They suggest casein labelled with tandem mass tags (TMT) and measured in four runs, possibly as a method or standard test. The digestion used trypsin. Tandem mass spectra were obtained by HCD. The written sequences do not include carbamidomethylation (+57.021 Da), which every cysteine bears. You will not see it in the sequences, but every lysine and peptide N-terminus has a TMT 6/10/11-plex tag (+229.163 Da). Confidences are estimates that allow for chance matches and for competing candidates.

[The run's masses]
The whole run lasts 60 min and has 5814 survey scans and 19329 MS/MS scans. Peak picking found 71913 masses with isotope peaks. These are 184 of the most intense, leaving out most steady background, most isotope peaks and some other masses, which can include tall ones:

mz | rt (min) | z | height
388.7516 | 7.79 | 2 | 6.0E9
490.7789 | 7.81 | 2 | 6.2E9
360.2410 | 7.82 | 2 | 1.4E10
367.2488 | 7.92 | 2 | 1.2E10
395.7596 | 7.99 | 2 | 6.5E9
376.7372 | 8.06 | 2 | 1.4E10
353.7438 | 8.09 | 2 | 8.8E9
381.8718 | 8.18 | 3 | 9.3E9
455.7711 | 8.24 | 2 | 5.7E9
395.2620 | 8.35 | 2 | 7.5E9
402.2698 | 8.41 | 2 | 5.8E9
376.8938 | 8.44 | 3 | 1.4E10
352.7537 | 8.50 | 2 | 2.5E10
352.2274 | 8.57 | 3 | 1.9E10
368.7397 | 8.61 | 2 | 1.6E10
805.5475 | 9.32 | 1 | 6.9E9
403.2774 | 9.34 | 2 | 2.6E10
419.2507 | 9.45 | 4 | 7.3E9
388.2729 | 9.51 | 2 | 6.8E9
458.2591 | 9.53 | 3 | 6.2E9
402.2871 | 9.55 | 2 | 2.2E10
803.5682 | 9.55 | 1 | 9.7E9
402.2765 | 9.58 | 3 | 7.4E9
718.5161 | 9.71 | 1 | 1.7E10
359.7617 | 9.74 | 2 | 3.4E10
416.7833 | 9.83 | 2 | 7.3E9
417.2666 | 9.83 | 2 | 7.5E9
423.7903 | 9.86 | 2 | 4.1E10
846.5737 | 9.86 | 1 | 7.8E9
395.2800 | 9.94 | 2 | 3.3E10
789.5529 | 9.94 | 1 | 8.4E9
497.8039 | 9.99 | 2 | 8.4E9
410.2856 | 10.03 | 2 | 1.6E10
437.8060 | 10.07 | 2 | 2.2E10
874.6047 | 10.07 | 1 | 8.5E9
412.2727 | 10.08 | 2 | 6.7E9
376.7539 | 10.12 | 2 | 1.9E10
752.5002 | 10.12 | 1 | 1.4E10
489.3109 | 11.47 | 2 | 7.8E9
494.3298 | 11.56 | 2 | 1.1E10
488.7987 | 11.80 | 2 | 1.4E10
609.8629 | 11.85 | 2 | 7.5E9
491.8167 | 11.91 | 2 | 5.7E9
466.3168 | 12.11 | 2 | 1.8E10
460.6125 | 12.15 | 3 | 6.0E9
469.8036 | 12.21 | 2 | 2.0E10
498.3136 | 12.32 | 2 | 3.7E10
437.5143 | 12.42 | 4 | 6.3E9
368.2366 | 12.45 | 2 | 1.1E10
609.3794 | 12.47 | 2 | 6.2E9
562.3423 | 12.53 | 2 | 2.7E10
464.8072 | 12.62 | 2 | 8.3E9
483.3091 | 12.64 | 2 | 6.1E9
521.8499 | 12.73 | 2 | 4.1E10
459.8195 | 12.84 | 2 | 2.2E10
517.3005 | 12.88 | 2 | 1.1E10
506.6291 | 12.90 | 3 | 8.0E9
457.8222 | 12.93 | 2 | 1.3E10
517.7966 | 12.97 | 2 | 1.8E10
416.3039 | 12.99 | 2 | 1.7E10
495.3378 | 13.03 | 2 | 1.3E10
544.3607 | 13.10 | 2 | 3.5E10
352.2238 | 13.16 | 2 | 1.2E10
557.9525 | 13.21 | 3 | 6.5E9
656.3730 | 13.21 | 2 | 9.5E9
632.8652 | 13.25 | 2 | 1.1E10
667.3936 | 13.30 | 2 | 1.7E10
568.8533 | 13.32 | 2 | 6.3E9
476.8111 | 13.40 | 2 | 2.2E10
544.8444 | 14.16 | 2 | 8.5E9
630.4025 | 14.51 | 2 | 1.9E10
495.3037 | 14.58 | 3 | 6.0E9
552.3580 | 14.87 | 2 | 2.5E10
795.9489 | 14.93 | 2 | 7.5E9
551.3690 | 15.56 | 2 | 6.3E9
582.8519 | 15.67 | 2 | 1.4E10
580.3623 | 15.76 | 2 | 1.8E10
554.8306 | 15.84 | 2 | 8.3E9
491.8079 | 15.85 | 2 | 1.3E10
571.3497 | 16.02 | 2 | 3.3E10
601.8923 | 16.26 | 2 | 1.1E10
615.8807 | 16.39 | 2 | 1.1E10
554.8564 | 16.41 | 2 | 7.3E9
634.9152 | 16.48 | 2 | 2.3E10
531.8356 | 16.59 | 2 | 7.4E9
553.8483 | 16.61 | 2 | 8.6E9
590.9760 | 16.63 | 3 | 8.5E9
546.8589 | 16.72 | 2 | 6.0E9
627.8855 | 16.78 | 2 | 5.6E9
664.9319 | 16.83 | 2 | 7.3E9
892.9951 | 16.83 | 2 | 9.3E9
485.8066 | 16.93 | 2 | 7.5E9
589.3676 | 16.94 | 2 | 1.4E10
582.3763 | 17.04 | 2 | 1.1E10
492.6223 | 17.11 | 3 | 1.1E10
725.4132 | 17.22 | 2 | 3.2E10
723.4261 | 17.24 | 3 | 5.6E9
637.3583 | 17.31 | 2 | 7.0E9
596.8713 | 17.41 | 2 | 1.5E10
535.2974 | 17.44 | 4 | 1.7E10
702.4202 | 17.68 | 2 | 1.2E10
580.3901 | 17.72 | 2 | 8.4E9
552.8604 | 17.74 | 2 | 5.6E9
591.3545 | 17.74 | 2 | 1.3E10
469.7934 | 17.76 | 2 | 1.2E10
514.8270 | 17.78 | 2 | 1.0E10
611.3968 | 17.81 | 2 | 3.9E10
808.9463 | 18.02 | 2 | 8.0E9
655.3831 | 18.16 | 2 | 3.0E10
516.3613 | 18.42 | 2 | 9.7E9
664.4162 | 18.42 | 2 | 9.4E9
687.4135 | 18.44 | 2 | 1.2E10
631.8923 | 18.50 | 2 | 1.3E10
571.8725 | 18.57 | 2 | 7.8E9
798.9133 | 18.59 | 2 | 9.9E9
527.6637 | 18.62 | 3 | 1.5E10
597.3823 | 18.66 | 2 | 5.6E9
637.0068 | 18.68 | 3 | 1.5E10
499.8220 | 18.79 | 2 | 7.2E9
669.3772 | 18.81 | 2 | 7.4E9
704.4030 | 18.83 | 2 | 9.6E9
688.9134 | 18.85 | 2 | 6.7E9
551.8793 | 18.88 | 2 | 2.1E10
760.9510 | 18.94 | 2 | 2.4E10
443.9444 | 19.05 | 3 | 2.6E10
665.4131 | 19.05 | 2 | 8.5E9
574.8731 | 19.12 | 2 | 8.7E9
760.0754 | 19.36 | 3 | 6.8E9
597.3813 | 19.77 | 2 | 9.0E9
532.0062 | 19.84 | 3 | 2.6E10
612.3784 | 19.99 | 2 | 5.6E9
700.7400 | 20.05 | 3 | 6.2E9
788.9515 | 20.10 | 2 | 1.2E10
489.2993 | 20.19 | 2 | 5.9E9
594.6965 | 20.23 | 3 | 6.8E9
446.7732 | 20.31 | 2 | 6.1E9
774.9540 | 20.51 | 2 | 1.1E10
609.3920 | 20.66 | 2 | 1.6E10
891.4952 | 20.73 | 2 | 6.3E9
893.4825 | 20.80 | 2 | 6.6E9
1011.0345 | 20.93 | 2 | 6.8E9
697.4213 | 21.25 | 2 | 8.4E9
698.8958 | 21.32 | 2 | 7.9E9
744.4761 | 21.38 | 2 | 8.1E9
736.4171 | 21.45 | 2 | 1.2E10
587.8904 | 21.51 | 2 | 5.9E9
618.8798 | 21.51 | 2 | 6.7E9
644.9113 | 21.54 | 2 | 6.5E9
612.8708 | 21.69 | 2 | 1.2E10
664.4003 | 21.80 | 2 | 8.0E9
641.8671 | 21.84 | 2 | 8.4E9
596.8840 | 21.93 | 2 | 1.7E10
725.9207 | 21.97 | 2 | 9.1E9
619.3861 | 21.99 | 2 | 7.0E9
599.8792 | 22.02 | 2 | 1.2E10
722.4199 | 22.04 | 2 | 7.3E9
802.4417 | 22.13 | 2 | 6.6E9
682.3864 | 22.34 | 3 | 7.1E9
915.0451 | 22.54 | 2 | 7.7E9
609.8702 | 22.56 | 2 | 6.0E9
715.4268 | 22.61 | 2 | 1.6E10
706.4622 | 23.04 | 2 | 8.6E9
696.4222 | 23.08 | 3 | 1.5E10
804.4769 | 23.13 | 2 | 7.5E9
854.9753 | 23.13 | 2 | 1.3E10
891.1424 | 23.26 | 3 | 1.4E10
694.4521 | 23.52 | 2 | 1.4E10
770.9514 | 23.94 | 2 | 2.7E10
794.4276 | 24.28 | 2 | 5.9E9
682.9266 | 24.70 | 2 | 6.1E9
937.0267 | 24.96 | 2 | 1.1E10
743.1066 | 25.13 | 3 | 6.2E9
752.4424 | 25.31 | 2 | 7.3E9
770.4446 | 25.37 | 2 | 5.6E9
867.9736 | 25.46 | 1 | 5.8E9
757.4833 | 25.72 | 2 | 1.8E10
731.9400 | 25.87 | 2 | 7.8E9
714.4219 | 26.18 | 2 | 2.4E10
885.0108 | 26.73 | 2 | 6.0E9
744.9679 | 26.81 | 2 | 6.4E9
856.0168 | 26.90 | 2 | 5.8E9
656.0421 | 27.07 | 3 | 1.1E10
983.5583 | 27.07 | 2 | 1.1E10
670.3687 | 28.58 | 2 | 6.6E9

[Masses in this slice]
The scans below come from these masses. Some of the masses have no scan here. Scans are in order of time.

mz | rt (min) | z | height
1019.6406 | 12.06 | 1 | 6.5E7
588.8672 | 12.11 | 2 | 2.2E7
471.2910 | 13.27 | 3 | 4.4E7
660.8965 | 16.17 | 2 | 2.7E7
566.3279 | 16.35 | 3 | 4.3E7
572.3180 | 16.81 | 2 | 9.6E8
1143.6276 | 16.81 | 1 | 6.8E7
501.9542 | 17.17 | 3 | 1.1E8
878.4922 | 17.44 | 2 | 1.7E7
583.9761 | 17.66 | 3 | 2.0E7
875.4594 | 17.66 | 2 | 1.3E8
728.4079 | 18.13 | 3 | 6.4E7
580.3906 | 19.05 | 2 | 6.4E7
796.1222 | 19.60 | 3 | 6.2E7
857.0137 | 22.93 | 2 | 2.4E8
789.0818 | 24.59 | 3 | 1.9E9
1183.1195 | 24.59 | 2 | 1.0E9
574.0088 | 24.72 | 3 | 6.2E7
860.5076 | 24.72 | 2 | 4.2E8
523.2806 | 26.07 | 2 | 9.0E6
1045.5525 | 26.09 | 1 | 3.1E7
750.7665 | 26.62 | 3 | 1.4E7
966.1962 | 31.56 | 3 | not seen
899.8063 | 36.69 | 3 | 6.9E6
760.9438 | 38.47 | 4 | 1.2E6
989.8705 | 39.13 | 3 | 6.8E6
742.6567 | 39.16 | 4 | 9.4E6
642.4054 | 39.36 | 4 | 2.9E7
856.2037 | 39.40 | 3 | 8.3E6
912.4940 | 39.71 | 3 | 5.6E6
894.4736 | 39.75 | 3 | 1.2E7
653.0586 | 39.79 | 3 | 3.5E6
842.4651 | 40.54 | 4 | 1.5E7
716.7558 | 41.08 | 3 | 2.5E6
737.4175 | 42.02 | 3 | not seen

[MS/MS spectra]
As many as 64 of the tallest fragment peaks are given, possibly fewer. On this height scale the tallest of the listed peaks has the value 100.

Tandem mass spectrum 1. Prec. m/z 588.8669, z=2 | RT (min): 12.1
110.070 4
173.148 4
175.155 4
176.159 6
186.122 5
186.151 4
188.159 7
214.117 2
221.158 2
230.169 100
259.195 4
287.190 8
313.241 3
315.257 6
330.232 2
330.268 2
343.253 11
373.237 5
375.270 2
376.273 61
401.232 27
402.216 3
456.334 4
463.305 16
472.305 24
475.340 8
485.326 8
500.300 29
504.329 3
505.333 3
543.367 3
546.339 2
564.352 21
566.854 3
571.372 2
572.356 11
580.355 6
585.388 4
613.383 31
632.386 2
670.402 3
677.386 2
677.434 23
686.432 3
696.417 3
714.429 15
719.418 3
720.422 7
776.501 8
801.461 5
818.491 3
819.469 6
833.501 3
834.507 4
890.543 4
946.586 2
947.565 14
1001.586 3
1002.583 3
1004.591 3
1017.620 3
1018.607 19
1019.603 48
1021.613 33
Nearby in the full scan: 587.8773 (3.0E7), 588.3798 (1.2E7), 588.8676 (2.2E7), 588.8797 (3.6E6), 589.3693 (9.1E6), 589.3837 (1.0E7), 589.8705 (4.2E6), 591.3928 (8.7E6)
Match: GNVLTSK (secure, 99%)
Peaks accounted for:
376.273  y_1
463.305  y_2
564.352  y_3
677.434  y_4
776.501  y_5
890.543  y_6
287.190  b_1
401.232  b_2
500.300  b_3
613.383  b_4
714.429  b_5
801.461  b_6
546.339  y_3-H2O
696.417  b_5-H2O
259.195  a_1
373.237  a_2
472.305  a_3
585.388  a_4
686.432  a_5
580.355  prec-NH3(2+)
186.122  NV-CO internal
214.117  NV internal
230.169  cleaved tag

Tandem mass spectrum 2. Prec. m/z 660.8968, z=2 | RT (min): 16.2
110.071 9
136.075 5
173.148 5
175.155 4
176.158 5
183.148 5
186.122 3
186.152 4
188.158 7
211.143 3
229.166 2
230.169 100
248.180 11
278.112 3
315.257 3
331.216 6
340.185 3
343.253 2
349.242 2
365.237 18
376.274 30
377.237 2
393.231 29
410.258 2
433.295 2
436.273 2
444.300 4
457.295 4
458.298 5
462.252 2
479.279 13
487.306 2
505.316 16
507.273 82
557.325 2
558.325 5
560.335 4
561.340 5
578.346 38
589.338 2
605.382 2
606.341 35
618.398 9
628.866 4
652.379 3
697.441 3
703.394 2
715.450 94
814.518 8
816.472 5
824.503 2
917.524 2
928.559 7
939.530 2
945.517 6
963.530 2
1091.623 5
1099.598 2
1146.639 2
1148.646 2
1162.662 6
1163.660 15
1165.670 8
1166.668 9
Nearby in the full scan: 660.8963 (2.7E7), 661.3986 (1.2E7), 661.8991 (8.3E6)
Match: YNVPLEK (secure, 99%)
Peaks accounted for:
376.274  y_1
505.316  y_2
618.398  y_3
715.450  y_4
814.518  y_5
928.559  y_6
393.231  b_1
507.273  b_2
606.341  b_3
703.394  b_4
816.472  b_5
945.517  b_6
487.306  y_2-H2O
697.441  y_4-H2O
365.237  a_1
479.279  a_2
578.346  a_3
917.524  a_6
652.379  prec-NH3(2+)
183.148  PL-CO internal
211.143  PL internal
340.185  PLE internal
136.075  immonium Y
230.169  cleaved tag

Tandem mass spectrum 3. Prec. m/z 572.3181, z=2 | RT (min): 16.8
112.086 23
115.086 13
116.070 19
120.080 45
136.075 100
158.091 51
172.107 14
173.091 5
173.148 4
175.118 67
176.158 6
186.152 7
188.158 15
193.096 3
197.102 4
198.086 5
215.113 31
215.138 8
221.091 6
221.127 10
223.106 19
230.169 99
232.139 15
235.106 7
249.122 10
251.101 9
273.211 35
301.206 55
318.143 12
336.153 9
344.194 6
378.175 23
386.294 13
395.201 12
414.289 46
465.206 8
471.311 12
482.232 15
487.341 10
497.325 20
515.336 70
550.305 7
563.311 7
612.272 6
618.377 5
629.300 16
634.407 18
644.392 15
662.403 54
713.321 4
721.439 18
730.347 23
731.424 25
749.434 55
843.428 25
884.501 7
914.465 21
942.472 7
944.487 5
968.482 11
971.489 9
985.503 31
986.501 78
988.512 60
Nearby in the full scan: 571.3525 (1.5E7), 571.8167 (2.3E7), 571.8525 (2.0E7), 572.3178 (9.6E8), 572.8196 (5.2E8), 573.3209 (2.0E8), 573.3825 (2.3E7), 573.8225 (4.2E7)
Match: ALTFSYGR (secure, 99%)
Peaks accounted for:
175.118  y_1
232.139  y_2
395.201  y_3
482.232  y_4
629.300  y_5
730.347  y_6
843.428  y_7
301.206  b_1
414.289  b_2
515.336  b_3
662.403  b_4
749.434  b_5
158.091  y_1-NH3
215.113  y_2-NH3
378.175  y_3-NH3
465.206  y_4-NH3
612.272  y_5-NH3
713.321  y_6-NH3
497.325  b_3-H2O
644.392  b_4-H2O
731.424  b_5-H2O
273.211  a_1
386.294  a_2
487.341  a_3
634.407  a_4
721.439  a_5
563.311  prec-H2O(2+)
193.096  YG-CO internal
215.138  LT internal
221.091  YG internal
221.127  TF-CO internal
223.106  SY-CO internal
235.106  FS internal
249.122  TF internal
251.101  SY internal
318.143  TFS-H2O internal
336.153  TFS internal
112.086  immonium R-NH3
120.080  immonium F
136.075  immonium Y
230.169  cleaved tag

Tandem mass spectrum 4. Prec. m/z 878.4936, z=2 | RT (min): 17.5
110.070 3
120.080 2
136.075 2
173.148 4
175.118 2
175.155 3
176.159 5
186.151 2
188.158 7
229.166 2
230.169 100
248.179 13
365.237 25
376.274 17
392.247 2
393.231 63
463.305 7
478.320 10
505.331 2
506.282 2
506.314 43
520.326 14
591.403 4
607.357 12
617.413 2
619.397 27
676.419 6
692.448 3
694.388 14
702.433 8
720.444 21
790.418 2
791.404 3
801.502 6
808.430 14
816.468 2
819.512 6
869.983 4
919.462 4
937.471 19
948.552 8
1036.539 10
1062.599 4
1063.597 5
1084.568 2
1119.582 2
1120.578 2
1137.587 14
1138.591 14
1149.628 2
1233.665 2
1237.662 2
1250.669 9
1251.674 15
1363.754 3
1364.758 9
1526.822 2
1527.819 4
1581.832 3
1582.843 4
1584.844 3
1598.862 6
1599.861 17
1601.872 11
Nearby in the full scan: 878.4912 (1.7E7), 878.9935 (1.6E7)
Match: YILTVENSSGSK (secure, 99%)
Peaks accounted for:
376.274  y_1
463.305  y_2
520.326  y_3
607.357  y_4
694.388  y_5
808.430  y_6
937.471  y_7
1036.539  y_8
1137.587  y_9
1250.669  y_10
1363.754  y_11
393.231  b_1
506.314  b_2
619.397  b_3
720.444  b_4
819.512  b_5
948.552  b_6
1062.599  b_7
1149.628  b_8
790.418  y_6-H2O
791.404  y_6-NH3
919.462  y_7-H2O
1119.582  y_9-H2O
702.433  b_4-H2O
801.502  b_5-H2O
365.237  a_1
478.320  a_2
591.403  a_3
692.448  a_4
869.983  prec-NH3(2+)
136.075  immonium Y
230.169  cleaved tag
1063.597  b_7+i
1120.578  y_9-H2O+i
1138.591  y_9+i

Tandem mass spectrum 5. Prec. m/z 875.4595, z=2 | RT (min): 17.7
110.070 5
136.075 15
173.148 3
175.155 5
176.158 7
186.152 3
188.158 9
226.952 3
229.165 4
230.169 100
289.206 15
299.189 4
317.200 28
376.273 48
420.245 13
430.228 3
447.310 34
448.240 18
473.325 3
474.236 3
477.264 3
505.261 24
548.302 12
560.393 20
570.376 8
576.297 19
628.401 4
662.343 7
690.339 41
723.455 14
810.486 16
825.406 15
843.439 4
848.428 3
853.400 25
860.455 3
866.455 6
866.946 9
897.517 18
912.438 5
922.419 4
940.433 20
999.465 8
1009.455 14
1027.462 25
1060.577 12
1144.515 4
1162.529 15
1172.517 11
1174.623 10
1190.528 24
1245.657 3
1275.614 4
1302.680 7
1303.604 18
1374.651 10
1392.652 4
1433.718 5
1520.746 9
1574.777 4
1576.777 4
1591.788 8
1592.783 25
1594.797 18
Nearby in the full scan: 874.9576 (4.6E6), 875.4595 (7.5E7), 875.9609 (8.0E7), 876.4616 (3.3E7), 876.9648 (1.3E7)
Match: SMGANYSSYLAK (secure, 99%)
Peaks accounted for:
376.273  y_1
447.310  y_2
560.393  y_3
723.455  y_4
810.486  y_5
897.517  y_6
1060.577  y_7
1174.623  y_8
1245.657  y_9
1302.680  y_10
1433.718  y_11
317.200  b_1
448.240  b_2
505.261  b_3
576.297  b_4
690.339  b_5
853.400  b_6
940.433  b_7
1027.462  b_8
1190.528  b_9
1303.604  b_10
1374.651  b_11
430.228  b_2-H2O
922.419  b_7-H2O
1009.455  b_8-H2O
1172.517  b_9-H2O
289.206  a_1
420.245  a_2
477.264  a_3
548.302  a_4
662.343  a_5
825.406  a_6
912.438  a_7
999.465  a_8
1162.529  a_9
1275.614  a_10
866.455  prec-H2O(2+)
866.946  prec-NH3(2+)
136.075  immonium Y
230.169  cleaved tag

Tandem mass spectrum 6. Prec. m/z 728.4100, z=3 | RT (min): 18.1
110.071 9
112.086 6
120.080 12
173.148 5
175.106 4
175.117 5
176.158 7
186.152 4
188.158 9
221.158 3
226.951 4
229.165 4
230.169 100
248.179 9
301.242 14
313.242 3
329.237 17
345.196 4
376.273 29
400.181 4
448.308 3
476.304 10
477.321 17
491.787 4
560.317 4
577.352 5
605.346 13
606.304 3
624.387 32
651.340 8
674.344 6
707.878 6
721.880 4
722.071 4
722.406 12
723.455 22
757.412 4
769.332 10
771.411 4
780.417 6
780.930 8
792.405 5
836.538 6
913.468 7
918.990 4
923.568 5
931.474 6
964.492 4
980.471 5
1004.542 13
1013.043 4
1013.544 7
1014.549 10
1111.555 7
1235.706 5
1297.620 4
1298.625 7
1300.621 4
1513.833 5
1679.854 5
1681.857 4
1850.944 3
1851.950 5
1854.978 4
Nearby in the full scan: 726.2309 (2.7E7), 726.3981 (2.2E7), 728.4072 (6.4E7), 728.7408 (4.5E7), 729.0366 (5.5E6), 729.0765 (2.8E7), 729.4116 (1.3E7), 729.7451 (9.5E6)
Match: unassigned

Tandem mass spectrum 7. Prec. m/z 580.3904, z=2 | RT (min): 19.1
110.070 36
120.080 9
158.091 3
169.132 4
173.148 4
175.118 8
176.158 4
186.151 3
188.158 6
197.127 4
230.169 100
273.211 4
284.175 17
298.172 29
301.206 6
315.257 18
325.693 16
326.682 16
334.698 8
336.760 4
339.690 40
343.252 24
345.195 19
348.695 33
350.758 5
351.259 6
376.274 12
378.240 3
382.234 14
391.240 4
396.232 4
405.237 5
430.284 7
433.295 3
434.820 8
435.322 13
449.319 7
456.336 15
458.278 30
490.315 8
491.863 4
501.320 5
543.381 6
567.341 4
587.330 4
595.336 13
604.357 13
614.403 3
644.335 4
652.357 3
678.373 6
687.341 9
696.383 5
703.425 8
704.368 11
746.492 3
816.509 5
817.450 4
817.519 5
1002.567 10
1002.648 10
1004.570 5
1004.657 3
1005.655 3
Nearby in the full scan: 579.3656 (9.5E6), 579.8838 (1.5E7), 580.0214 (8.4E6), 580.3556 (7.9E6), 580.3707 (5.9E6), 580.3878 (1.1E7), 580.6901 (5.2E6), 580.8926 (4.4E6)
Match: ALSLIGK (outside chance, 35%); else AISILGK (outside chance, 35%); else AISLLGK (outside chance, 5%)
I/L variants: identical fragment masses.
Peaks accounted for under the best match:
376.274  y_1
433.295  y_2
746.492  y_5
301.206  b_1
501.320  b_3
614.403  b_4
273.211  a_1
230.169  cleaved tag

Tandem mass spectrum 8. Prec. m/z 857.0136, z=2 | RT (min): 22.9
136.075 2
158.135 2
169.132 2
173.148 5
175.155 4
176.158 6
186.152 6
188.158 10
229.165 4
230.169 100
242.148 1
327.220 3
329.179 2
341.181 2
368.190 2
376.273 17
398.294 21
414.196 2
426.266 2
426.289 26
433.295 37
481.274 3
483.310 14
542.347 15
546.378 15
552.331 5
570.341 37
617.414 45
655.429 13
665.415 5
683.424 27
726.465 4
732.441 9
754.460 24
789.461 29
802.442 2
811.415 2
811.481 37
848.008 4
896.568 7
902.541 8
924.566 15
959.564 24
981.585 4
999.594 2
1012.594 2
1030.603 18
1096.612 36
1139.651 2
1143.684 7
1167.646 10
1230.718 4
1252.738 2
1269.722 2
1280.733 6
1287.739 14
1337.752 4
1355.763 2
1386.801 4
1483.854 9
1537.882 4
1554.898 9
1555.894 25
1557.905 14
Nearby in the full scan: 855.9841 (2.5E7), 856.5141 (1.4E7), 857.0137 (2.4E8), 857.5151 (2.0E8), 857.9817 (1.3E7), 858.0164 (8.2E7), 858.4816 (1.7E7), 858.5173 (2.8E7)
Match: PVGSLAGIGDALGK (secure, 99%)
Peaks accounted for:
376.273  y_1
433.295  y_2
546.378  y_3
617.414  y_4
732.441  y_5
789.461  y_6
902.541  y_7
959.564  y_8
1030.603  y_9
1143.684  y_10
1230.718  y_11
1287.739  y_12
1386.801  y_13
327.220  b_1
426.289  b_2
483.310  b_3
570.341  b_4
683.424  b_5
754.460  b_6
811.481  b_7
924.566  b_8
981.585  b_9
1096.612  b_10
1167.646  b_11
1280.733  b_12
1337.752  b_13
1012.594  y_9-H2O
1269.722  y_12-H2O
552.331  b_4-H2O
665.415  b_5-H2O
398.294  a_2
542.347  a_4
655.429  a_5
726.465  a_6
896.568  a_8
1139.651  a_11
1252.738  a_12
848.008  prec-H2O(2+)
242.148  LAG internal
329.179  GSLA internal
230.169  cleaved tag

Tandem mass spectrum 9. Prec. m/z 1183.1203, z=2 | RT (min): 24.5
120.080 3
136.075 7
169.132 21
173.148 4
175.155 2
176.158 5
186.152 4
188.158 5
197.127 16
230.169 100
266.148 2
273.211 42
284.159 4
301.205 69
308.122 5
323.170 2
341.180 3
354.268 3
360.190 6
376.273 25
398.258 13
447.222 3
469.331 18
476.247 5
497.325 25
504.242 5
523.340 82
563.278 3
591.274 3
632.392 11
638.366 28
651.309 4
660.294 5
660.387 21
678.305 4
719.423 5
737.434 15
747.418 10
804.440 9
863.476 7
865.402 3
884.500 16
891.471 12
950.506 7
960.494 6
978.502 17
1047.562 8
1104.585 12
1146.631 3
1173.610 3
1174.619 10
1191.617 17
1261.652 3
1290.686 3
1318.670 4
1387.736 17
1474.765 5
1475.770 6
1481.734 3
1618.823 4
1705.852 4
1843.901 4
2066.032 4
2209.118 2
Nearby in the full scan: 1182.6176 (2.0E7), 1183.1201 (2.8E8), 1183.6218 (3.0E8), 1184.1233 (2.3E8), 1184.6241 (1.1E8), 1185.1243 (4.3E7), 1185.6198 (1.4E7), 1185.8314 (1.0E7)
Match: APVYSGSSPVSGYFVDFK (secure, 99%)
Peaks accounted for:
376.273  y_1
523.340  y_2
638.366  y_3
737.434  y_4
884.500  y_5
1047.562  y_6
1104.585  y_7
1191.617  y_8
1290.686  y_9
1387.736  y_10
1474.765  y_11
1618.823  y_13
1705.852  y_14
301.205  b_1
398.258  b_2
497.325  b_3
660.387  b_4
747.418  b_5
804.440  b_6
891.471  b_7
978.502  b_8
1174.619  b_10
1261.652  b_11
1318.670  b_12
1481.734  b_13
719.423  y_4-H2O
1173.610  y_8-H2O
960.494  b_8-H2O
273.211  a_1
469.331  a_3
632.392  a_4
863.476  a_7
950.506  a_8
1146.631  a_10
169.132  PV-CO internal
197.127  PV internal
266.148  SPV-H2O internal
284.159  SPV internal
308.122  YSG internal
341.180  PVSG internal
360.190  PVY internal
447.222  PVYS internal
504.242  PVYSG internal
591.274  PVYSGS internal
651.309  PVSGYF internal
120.080  immonium F
136.075  immonium Y
230.169  cleaved tag
1475.770  y_11+i

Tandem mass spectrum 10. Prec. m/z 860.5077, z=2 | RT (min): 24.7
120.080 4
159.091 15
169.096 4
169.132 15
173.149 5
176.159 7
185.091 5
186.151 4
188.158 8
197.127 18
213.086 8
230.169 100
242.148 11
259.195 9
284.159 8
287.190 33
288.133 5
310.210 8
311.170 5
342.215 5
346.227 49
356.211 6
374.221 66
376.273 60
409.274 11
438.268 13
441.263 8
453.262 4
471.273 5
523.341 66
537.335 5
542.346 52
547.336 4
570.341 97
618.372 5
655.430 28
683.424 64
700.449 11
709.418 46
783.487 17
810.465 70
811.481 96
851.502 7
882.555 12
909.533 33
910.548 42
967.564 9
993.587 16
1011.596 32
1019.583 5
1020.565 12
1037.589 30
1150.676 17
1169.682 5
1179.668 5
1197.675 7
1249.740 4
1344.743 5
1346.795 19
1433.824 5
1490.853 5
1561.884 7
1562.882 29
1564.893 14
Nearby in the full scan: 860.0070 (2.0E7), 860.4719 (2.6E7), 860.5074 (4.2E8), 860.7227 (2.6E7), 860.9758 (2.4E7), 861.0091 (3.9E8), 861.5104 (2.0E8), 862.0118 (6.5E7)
Match: GSPVIQVTWFK (secure, 99%)
Peaks accounted for:
376.273  y_1
523.341  y_2
709.418  y_3
810.465  y_4
909.533  y_5
1037.589  y_6
1150.676  y_7
1249.740  y_8
1346.795  y_9
1433.824  y_10
287.190  b_1
374.221  b_2
471.273  b_3
570.341  b_4
683.424  b_5
811.481  b_6
910.548  b_7
1011.596  b_8
1197.675  b_9
1344.743  b_10
1019.583  y_6-H2O
1020.565  y_6-NH3
356.211  b_2-H2O
453.262  b_3-H2O
993.587  b_8-H2O
1179.668  b_9-H2O
259.195  a_1
346.227  a_2
542.346  a_4
655.430  a_5
783.487  a_6
882.555  a_7
1169.682  a_9
851.502  prec-H2O(2+)
169.132  PV-CO internal
185.091  SP internal
197.127  PV internal
242.148  IQ internal
284.159  SPV internal
288.133  TW internal
310.210  PVI internal
438.268  PVIQ internal
537.335  PVIQV internal
120.080  immonium F
159.091  immonium W
230.169  cleaved tag

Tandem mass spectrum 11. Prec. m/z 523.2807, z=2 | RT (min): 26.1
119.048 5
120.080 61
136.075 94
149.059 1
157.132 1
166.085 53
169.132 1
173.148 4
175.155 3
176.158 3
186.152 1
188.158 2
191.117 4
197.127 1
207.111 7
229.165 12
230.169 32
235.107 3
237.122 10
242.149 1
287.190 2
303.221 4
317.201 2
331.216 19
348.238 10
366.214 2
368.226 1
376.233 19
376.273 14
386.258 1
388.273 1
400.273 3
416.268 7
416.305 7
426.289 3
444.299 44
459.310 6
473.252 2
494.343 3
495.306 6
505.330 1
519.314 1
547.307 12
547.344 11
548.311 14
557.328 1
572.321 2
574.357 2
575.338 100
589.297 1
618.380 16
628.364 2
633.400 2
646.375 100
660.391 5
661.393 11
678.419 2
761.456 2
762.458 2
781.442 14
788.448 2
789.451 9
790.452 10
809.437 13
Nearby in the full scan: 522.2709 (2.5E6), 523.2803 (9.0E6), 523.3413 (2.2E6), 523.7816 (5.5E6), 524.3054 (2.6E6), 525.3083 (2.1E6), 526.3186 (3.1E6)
Match: TLMAYAF (secure, 98%)
Peaks accounted for:
166.085  y_1
237.122  y_2
331.216  b_1
444.299  b_2
575.338  b_3
646.375  b_4
809.437  b_5
426.289  b_2-H2O
557.328  b_3-H2O
628.364  b_4-H2O
303.221  a_1
416.305  a_2
547.344  a_3
618.380  a_4
781.442  a_5
207.111  AY-CO internal
235.107  AY internal
120.080  immonium F
136.075  immonium Y
230.169  cleaved tag

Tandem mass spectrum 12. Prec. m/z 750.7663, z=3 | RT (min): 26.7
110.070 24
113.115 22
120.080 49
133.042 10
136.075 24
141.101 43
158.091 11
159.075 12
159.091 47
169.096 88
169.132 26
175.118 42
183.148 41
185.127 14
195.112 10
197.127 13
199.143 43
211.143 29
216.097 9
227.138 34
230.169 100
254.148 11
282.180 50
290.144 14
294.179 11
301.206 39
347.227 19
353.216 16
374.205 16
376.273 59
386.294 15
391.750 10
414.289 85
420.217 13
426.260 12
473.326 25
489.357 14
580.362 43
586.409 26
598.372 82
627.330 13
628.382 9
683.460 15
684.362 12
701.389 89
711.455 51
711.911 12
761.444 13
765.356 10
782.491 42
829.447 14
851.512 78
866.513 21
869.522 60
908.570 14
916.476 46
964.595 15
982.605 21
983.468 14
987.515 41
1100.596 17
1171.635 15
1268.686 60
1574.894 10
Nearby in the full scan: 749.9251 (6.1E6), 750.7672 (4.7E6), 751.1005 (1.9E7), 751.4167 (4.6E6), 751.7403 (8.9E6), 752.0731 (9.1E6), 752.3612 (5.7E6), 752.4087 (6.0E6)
Match: ALPSLASLPALASQPALASSR (secure, 99%)
Peaks accounted for:
175.118  y_1
420.217  y_4
701.389  y_7
829.447  y_8
916.476  y_9
987.515  y_10
1100.596  y_11
1171.635  y_12
1268.686  y_13
301.206  b_1
414.289  b_2
598.372  b_4
711.455  b_5
782.491  b_6
869.522  b_7
982.605  b_8
158.091  y_1-NH3
684.362  y_7-NH3
580.362  b_4-H2O
851.512  b_7-H2O
964.595  b_8-H2O
386.294  a_2
683.460  a_5
141.101  PA-CO internal
159.075  AS internal
169.096  PA internal
183.148  LP-CO internal
185.127  LA internal
211.143  LP internal
216.097  SQ internal
282.180  LPA internal
353.216  PALA internal
230.169  cleaved tag

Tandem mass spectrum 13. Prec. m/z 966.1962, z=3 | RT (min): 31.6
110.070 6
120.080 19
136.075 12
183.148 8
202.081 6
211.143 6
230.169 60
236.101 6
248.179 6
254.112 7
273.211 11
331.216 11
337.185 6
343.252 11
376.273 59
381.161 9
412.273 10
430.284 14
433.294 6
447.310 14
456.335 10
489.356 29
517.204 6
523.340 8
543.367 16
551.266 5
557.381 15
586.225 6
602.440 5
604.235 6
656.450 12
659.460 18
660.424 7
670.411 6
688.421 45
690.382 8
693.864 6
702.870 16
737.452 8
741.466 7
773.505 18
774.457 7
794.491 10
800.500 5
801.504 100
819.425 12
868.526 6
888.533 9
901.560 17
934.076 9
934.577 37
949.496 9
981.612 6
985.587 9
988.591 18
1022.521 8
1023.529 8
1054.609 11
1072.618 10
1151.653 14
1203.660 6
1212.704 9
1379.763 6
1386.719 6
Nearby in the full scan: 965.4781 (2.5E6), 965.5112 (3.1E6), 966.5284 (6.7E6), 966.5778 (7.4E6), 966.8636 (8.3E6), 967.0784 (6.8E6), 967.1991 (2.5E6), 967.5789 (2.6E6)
Match: IITMLPSSMNSIEVYSGANGILK (secure, 99%)
Peaks accounted for:
376.273  y_1
489.356  y_2
602.440  y_3
659.460  y_4
773.505  y_5
901.560  y_7
988.591  y_8
1151.653  y_9
1379.763  y_11
690.382  y_11(2+)
343.252  b_1
456.335  b_2
557.381  b_3
688.421  b_4
801.504  b_5
985.587  b_7
1072.618  b_8
1203.660  b_9
670.411  b_4-H2O
1054.609  b_8-H2O
1386.719  b_11-H2O
660.424  a_4
183.148  LP-CO internal
202.081  NS internal
211.143  LP internal
517.204  PSSMN internal
604.235  PSSMNS internal
136.075  immonium Y
230.169  cleaved tag

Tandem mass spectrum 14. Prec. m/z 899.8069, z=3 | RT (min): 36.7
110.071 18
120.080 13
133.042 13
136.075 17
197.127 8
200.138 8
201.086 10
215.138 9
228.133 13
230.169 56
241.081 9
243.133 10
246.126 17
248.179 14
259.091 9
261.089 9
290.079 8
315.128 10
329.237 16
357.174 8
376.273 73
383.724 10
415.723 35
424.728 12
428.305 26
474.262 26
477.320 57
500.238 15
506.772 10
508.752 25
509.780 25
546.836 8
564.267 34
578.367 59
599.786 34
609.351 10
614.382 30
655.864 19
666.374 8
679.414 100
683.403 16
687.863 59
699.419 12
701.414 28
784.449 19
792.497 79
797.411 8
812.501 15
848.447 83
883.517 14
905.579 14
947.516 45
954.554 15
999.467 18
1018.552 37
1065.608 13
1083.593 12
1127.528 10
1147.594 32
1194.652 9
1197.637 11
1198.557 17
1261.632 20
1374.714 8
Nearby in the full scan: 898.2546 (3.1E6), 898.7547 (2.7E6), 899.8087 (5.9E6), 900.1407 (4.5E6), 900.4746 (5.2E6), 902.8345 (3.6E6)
Match: VVWSM(ox)VAENLEECIITTTK (secure, 99%)
Peaks accounted for:
376.273  y_1
477.320  y_2
578.367  y_3
679.414  y_4
792.497  y_5
905.579  y_6
1065.608  y_7
1194.652  y_8
329.237  b_1
428.305  b_2
614.382  b_3
701.414  b_4
848.447  b_5
947.516  b_6
1018.552  b_7
1147.594  b_8
1261.632  b_9
1374.714  b_10
683.403  b_4-H2O
784.449  b_5-CH4SO
883.517  b_6-CH4SO
954.554  b_7-CH4SO
1083.593  b_8-CH4SO
1197.637  b_9-CH4SO
197.127  IT-H2O internal
200.138  NL-CO internal
201.086  AE internal
215.138  IT internal
228.133  NL internal
241.081  EE-H2O internal
243.133  LE internal
259.091  EE internal
290.079  EC internal
315.128  AEN internal
357.174  ENL internal
133.042  immonium C(cam)
230.169  cleaved tag

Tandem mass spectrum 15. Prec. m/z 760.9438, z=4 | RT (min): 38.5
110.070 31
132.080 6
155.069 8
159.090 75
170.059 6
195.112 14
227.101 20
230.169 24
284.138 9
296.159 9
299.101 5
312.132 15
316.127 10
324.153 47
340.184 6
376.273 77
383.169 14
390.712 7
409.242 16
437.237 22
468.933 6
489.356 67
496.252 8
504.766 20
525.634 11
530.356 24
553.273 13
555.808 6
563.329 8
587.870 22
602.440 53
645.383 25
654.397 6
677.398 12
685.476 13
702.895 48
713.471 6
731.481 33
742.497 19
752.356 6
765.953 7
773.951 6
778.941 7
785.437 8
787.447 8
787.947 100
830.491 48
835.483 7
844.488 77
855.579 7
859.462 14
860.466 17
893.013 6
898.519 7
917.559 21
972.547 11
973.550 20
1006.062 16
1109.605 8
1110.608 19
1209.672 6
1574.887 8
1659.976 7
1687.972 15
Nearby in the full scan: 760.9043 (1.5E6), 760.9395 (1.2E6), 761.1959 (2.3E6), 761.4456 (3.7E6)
Match: KKDDDDLGIPPEIWELLK (secure, 99%)
Peaks accounted for:
376.273  y_1
489.356  y_2
602.440  y_3
731.481  y_4
917.559  y_5
677.398  y_9(2+)
530.356  b_3(2+)
587.870  b_4(2+)
645.383  b_5(2+)
702.895  b_6(2+)
468.933  b_6(3+)
1574.887  b_8
787.947  b_8(2+)
525.634  b_8(3+)
1687.972  b_9
844.488  b_9(2+)
563.329  b_9(3+)
893.013  b_10(2+)
1006.062  b_12(2+)
713.471  y_4-H2O
778.941  b_8-H2O(2+)
835.483  b_9-H2O(2+)
1659.976  a_9
195.112  PP internal
227.101  PE internal
316.127  WE internal
324.153  PPE internal
340.184  PEI internal
437.237  IPPE internal
752.356  PPEIWE internal
159.090  immonium W
230.169  cleaved tag

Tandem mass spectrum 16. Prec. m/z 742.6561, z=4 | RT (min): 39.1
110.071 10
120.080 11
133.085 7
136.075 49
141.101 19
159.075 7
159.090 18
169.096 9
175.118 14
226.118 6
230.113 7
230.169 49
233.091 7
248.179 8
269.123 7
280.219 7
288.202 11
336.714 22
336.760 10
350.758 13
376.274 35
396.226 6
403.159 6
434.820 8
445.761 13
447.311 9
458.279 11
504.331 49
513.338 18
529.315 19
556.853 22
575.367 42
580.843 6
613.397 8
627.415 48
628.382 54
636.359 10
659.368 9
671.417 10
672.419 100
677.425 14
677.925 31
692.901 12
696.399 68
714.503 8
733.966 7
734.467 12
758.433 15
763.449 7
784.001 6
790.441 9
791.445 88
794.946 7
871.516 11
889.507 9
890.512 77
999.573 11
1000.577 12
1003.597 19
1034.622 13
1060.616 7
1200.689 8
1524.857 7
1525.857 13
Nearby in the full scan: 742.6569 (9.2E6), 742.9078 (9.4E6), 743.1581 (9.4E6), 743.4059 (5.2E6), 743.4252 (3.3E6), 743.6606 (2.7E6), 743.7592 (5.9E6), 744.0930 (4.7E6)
Match: VEAVYVLGTQLWTDVYSAAPAGAK (secure, 99%)
Peaks accounted for:
376.274  y_1
447.311  y_2
504.331  y_3
575.367  y_4
672.419  y_5
336.714  y_5(2+)
458.279  b_2
529.315  b_3
628.382  b_4
791.445  b_5
890.512  b_6
1003.597  b_7
1060.616  b_8
763.449  a_5
141.101  AP-CO internal
159.075  GT internal
169.096  AP internal
226.118  PAG internal
230.113  TQ internal
403.159  WTD internal
136.075  immonium Y
159.090  immonium W
230.169  cleaved tag

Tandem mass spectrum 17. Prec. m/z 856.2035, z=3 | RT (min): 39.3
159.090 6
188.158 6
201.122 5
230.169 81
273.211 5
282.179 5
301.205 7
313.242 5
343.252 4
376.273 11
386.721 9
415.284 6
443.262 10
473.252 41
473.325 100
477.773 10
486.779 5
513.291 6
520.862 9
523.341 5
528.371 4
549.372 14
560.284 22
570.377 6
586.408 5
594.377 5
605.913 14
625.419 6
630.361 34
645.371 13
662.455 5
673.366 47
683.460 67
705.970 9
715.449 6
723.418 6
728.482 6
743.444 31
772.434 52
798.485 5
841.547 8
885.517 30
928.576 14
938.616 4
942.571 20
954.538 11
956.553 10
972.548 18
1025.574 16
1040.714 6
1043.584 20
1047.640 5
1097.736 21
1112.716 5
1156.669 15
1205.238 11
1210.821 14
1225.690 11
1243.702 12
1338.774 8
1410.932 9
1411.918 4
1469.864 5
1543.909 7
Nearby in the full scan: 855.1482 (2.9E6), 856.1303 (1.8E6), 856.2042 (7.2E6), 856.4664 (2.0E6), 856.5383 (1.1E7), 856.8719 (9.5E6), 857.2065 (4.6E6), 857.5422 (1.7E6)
Match: AGDSIVLSAISILGKPLPK (secure, 99%)
Peaks accounted for:
376.273  y_1
473.325  y_2
586.408  y_3
683.460  y_4
1040.714  y_5
520.862  y_5(2+)
1097.736  y_6
549.372  y_6(2+)
1210.821  y_7
605.913  y_7(2+)
662.455  y_8(2+)
1410.932  y_9
705.970  y_9(2+)
841.547  y_12(2+)
301.205  b_1
473.252  b_3
560.284  b_4
673.366  b_5
772.434  b_6
885.517  b_7
972.548  b_8
1043.584  b_9
1156.669  b_10
1243.702  b_11
1469.864  b_13
942.571  b_15(2+)
1047.640  b_17(2+)
938.616  y_14-H2O(2+)
954.538  b_8-H2O
1025.574  b_9-H2O
1225.690  b_11-H2O
1338.774  b_12-H2O
273.211  a_1
645.371  a_5
201.122  SI internal
415.284  GK internal
625.419  LGKP internal
230.169  cleaved tag

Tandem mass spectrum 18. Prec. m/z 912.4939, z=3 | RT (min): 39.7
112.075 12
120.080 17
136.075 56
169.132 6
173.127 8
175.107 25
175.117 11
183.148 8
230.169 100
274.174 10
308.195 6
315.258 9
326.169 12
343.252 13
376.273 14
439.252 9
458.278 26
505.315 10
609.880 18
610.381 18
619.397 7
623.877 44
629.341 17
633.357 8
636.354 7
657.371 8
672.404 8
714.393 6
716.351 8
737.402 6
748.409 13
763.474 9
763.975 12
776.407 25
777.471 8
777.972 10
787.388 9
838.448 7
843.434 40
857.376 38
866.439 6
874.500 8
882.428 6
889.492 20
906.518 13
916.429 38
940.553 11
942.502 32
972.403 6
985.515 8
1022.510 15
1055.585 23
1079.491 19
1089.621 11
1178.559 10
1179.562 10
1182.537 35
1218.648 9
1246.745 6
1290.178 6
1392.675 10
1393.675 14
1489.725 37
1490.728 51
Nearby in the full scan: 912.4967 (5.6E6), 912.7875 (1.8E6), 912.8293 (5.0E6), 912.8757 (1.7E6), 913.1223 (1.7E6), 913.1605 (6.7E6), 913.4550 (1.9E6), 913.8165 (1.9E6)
Match: LDGNFLKPPIPLDLMMCFR (secure, 99%)
Peaks accounted for:
175.117  y_1
857.376  y_6
972.403  y_7
1182.537  y_9
1392.675  y_11
1489.725  y_12
343.252  b_1
458.278  b_2
629.341  b_4
776.407  b_5
889.492  b_6
1246.745  b_7
623.877  b_7(2+)
672.404  b_8(2+)
777.471  b_10(2+)
315.258  a_1
748.409  a_5
308.195  PPI internal
326.169  PLD internal
439.252  IPLD internal
633.357  PPIPLD internal
120.080  immonium F
230.169  cleaved tag
777.972  b_10(2+)+i
1393.675  y_11+i
1490.728  y_12+i

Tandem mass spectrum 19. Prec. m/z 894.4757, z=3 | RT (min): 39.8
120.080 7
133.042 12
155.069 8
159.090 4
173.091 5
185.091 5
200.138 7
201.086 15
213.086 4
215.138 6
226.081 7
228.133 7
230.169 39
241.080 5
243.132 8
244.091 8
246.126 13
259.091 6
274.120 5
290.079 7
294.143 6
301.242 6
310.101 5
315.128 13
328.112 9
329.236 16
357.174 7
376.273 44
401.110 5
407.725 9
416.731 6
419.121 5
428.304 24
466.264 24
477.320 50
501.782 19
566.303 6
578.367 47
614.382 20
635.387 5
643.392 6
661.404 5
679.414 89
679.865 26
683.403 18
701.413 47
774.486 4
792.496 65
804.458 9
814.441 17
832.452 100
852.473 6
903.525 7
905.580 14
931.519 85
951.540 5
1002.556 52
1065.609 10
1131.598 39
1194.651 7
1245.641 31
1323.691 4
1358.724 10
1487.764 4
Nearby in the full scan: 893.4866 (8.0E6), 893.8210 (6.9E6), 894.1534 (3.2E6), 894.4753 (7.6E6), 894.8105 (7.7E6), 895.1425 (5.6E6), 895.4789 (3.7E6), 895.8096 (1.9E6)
Relative to scan 14, this peptide measures about 15.99 Da lighter. The peaks in common include scan 14's y_1, y_2, y_3, y_4, y_5, y_6, y_7 and y_8. Shifted by that mass: that scan's b_5 to 832.452, b_6 to 931.519, b_7 to 1002.556, b_8 to 1131.598, b_9 to 1245.641.
Match: VVWSMVAENLEECIITTTK (secure, 99%)
Peaks accounted for:
376.273  y_1
477.320  y_2
578.367  y_3
679.414  y_4
792.496  y_5
905.580  y_6
1065.609  y_7
1194.651  y_8
1323.691  y_9
329.236  b_1
428.304  b_2
614.382  b_3
701.413  b_4
832.452  b_5
931.519  b_6
1002.556  b_7
1131.598  b_8
1245.641  b_9
1358.724  b_10
1487.764  b_11
661.404  y_4-H2O
774.486  y_5-H2O
683.403  b_4-H2O
814.441  b_5-H2O
301.242  a_1
804.458  a_5
903.525  a_6
173.091  AE-CO internal
200.138  NL-CO internal
201.086  AE internal
215.138  IT internal
226.081  EN-H2O internal
228.133  NL internal
241.080  EE-H2O internal
243.132  LE internal
244.091  EN internal
246.126  CI-CO internal
259.091  EE internal
274.120  CI internal
290.079  EC internal
315.128  AEN internal
357.174  ENL internal
401.110  EEC-H2O internal
419.121  EEC internal
133.042  immonium C(cam)
159.090  immonium W
230.169  cleaved tag

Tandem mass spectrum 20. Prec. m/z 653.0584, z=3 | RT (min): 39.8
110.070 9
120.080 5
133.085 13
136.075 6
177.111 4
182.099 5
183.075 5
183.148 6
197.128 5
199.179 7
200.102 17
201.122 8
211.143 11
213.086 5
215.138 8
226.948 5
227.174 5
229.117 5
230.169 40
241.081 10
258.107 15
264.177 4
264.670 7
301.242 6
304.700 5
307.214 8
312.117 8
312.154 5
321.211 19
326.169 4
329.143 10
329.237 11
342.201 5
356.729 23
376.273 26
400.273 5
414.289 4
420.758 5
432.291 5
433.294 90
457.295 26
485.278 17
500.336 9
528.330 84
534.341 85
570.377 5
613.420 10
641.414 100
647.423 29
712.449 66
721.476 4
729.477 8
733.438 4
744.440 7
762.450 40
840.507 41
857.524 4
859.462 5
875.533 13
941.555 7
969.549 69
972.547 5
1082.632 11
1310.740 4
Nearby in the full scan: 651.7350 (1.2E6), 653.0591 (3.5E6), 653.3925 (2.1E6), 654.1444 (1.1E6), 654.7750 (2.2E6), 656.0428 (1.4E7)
Match: VQAIAQELLDLTGK (secure, 99%)
Peaks accounted for:
376.273  y_1
433.294  y_2
534.341  y_3
647.423  y_4
762.450  y_5
875.533  y_6
329.237  b_1
457.295  b_2
528.330  b_3
641.414  b_4
712.449  b_5
840.507  b_6
969.549  b_7
1082.632  b_8
1310.740  b_10
744.440  y_5-H2O
857.524  y_6-H2O
301.242  a_1
500.336  a_3
613.420  a_4
941.555  a_7
197.128  LT-H2O internal
199.179  LL-CO internal
200.102  QA internal
201.122  LD-CO internal
215.138  LT internal
227.174  LL internal
229.117  LD internal
258.107  QE internal
329.143  AQE internal
342.201  LLD internal
230.169  cleaved tag

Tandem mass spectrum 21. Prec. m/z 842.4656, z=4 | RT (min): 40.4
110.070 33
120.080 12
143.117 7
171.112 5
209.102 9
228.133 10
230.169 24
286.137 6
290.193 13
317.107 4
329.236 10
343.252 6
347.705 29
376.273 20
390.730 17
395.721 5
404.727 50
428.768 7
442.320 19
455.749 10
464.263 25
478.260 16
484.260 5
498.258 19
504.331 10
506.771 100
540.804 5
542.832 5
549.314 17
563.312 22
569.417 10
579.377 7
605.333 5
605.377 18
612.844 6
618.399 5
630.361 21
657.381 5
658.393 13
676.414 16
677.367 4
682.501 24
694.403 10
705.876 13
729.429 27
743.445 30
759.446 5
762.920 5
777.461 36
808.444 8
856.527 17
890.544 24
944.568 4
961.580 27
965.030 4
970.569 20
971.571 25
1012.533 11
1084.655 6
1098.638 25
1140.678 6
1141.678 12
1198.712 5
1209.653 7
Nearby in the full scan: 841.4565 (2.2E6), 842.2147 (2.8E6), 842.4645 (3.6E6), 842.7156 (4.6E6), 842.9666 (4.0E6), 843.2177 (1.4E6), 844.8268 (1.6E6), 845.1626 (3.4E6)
Match: ILLLPYAGNELNMIIM(ox)LPDEHIELK (uncertain, 50%); else ILLLPYAGNELNM(ox)IIMLPDEHIELK (uncertain, 40%)
Localization is not certain.
Peaks accounted for under the best match:
376.273  y_1
618.399  y_3
1209.653  y_8
605.333  y_8(2+)
343.252  b_1
569.417  b_3
682.501  b_4
110.070  immonium H
230.169  cleaved tag

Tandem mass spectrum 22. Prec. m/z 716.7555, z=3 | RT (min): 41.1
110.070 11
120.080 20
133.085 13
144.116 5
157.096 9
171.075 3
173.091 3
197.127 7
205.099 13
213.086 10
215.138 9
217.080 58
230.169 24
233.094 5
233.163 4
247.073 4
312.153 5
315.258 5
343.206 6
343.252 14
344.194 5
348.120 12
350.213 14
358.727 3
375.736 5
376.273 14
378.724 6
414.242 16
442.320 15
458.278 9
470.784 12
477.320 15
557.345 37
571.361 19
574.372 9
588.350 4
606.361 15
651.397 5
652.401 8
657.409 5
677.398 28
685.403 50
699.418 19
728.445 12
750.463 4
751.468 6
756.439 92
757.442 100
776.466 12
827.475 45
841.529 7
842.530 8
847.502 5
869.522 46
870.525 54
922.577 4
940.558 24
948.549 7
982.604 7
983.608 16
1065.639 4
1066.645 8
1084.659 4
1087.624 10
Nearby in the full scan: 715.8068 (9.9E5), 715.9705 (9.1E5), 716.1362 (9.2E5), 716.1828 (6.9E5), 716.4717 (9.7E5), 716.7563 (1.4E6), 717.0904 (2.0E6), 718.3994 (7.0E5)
Match: DILQQLFITAVAETK (secure, 98%)
Peaks accounted for:
376.273  y_1
477.320  y_2
606.361  y_3
677.398  y_4
776.466  y_5
847.502  y_6
948.549  y_7
458.278  b_2
571.361  b_3
699.418  b_4
827.475  b_5
940.558  b_6
1087.624  b_7
588.350  y_3-H2O
120.080  immonium F
230.169  cleaved tag

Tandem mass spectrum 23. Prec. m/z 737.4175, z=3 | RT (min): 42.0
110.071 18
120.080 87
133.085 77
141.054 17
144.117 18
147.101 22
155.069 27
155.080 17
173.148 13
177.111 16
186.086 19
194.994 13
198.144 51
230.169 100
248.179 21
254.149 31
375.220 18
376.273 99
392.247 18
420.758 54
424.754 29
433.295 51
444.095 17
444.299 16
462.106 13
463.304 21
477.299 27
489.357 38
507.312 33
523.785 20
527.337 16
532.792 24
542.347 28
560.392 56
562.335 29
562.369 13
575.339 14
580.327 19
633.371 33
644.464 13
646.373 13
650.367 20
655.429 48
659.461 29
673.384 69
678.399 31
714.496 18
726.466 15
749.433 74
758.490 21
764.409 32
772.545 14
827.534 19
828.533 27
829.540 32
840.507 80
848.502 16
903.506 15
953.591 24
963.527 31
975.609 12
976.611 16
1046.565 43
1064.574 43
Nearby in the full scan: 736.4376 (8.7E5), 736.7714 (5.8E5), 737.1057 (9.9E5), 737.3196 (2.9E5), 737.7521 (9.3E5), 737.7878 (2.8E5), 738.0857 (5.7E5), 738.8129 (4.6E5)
Match: LYTAAVDTIVAVMAEGK (secure, 98%)
Peaks accounted for:
376.273  y_1
433.295  y_2
562.335  y_3
633.371  y_4
764.409  y_5
678.399  b_4
749.433  b_5
848.502  b_6
963.527  b_7
1064.574  b_8
1046.565  b_8-H2O
230.169  cleaved tag

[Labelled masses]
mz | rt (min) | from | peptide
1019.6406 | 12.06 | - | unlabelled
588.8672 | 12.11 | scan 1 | GNVLTSK
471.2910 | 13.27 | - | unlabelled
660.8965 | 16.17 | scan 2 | YNVPLEK
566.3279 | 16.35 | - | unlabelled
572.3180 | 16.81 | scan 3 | ALTFSYGR
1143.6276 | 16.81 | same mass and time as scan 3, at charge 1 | ALTFSYGR
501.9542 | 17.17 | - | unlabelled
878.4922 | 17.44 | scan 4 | YILTVENSSGSK
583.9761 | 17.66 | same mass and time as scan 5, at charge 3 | SMGANYSSYLAK
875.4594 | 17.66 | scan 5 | SMGANYSSYLAK
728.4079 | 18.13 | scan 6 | unlabelled
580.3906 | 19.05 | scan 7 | ALSLIGK (only a guess)
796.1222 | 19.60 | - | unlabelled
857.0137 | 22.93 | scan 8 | PVGSLAGIGDALGK
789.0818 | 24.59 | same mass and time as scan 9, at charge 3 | APVYSGSSPVSGYFVDFK
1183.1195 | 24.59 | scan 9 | APVYSGSSPVSGYFVDFK
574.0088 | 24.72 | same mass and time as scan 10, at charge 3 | GSPVIQVTWFK
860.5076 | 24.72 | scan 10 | GSPVIQVTWFK
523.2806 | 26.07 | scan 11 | TLMAYAF
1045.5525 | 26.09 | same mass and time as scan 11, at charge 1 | TLMAYAF
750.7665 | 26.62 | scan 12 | ALPSLASLPALASQPALASSR
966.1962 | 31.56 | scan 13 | IITMLPSSMNSIEVYSGANGILK
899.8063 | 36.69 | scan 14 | VVWSM(ox)VAENLEECIITTTK
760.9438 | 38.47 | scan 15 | KKDDDDLGIPPEIWELLK
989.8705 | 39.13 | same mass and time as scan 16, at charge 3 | VEAVYVLGTQLWTDVYSAAPAGAK
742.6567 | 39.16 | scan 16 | VEAVYVLGTQLWTDVYSAAPAGAK
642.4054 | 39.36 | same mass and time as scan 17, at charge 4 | AGDSIVLSAISILGKPLPK
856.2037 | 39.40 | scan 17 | AGDSIVLSAISILGKPLPK
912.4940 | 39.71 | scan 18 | LDGNFLKPPIPLDLMMCFR
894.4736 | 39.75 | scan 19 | VVWSMVAENLEECIITTTK
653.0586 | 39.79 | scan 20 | VQAIAQELLDLTGK
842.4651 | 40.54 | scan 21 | ILLLPYAGNELNMIIM(ox)LPDEHIELK (site uncertain)
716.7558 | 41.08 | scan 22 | DILQQLFITAVAETK
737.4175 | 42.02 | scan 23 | LYTAAVDTIVAVMAEGK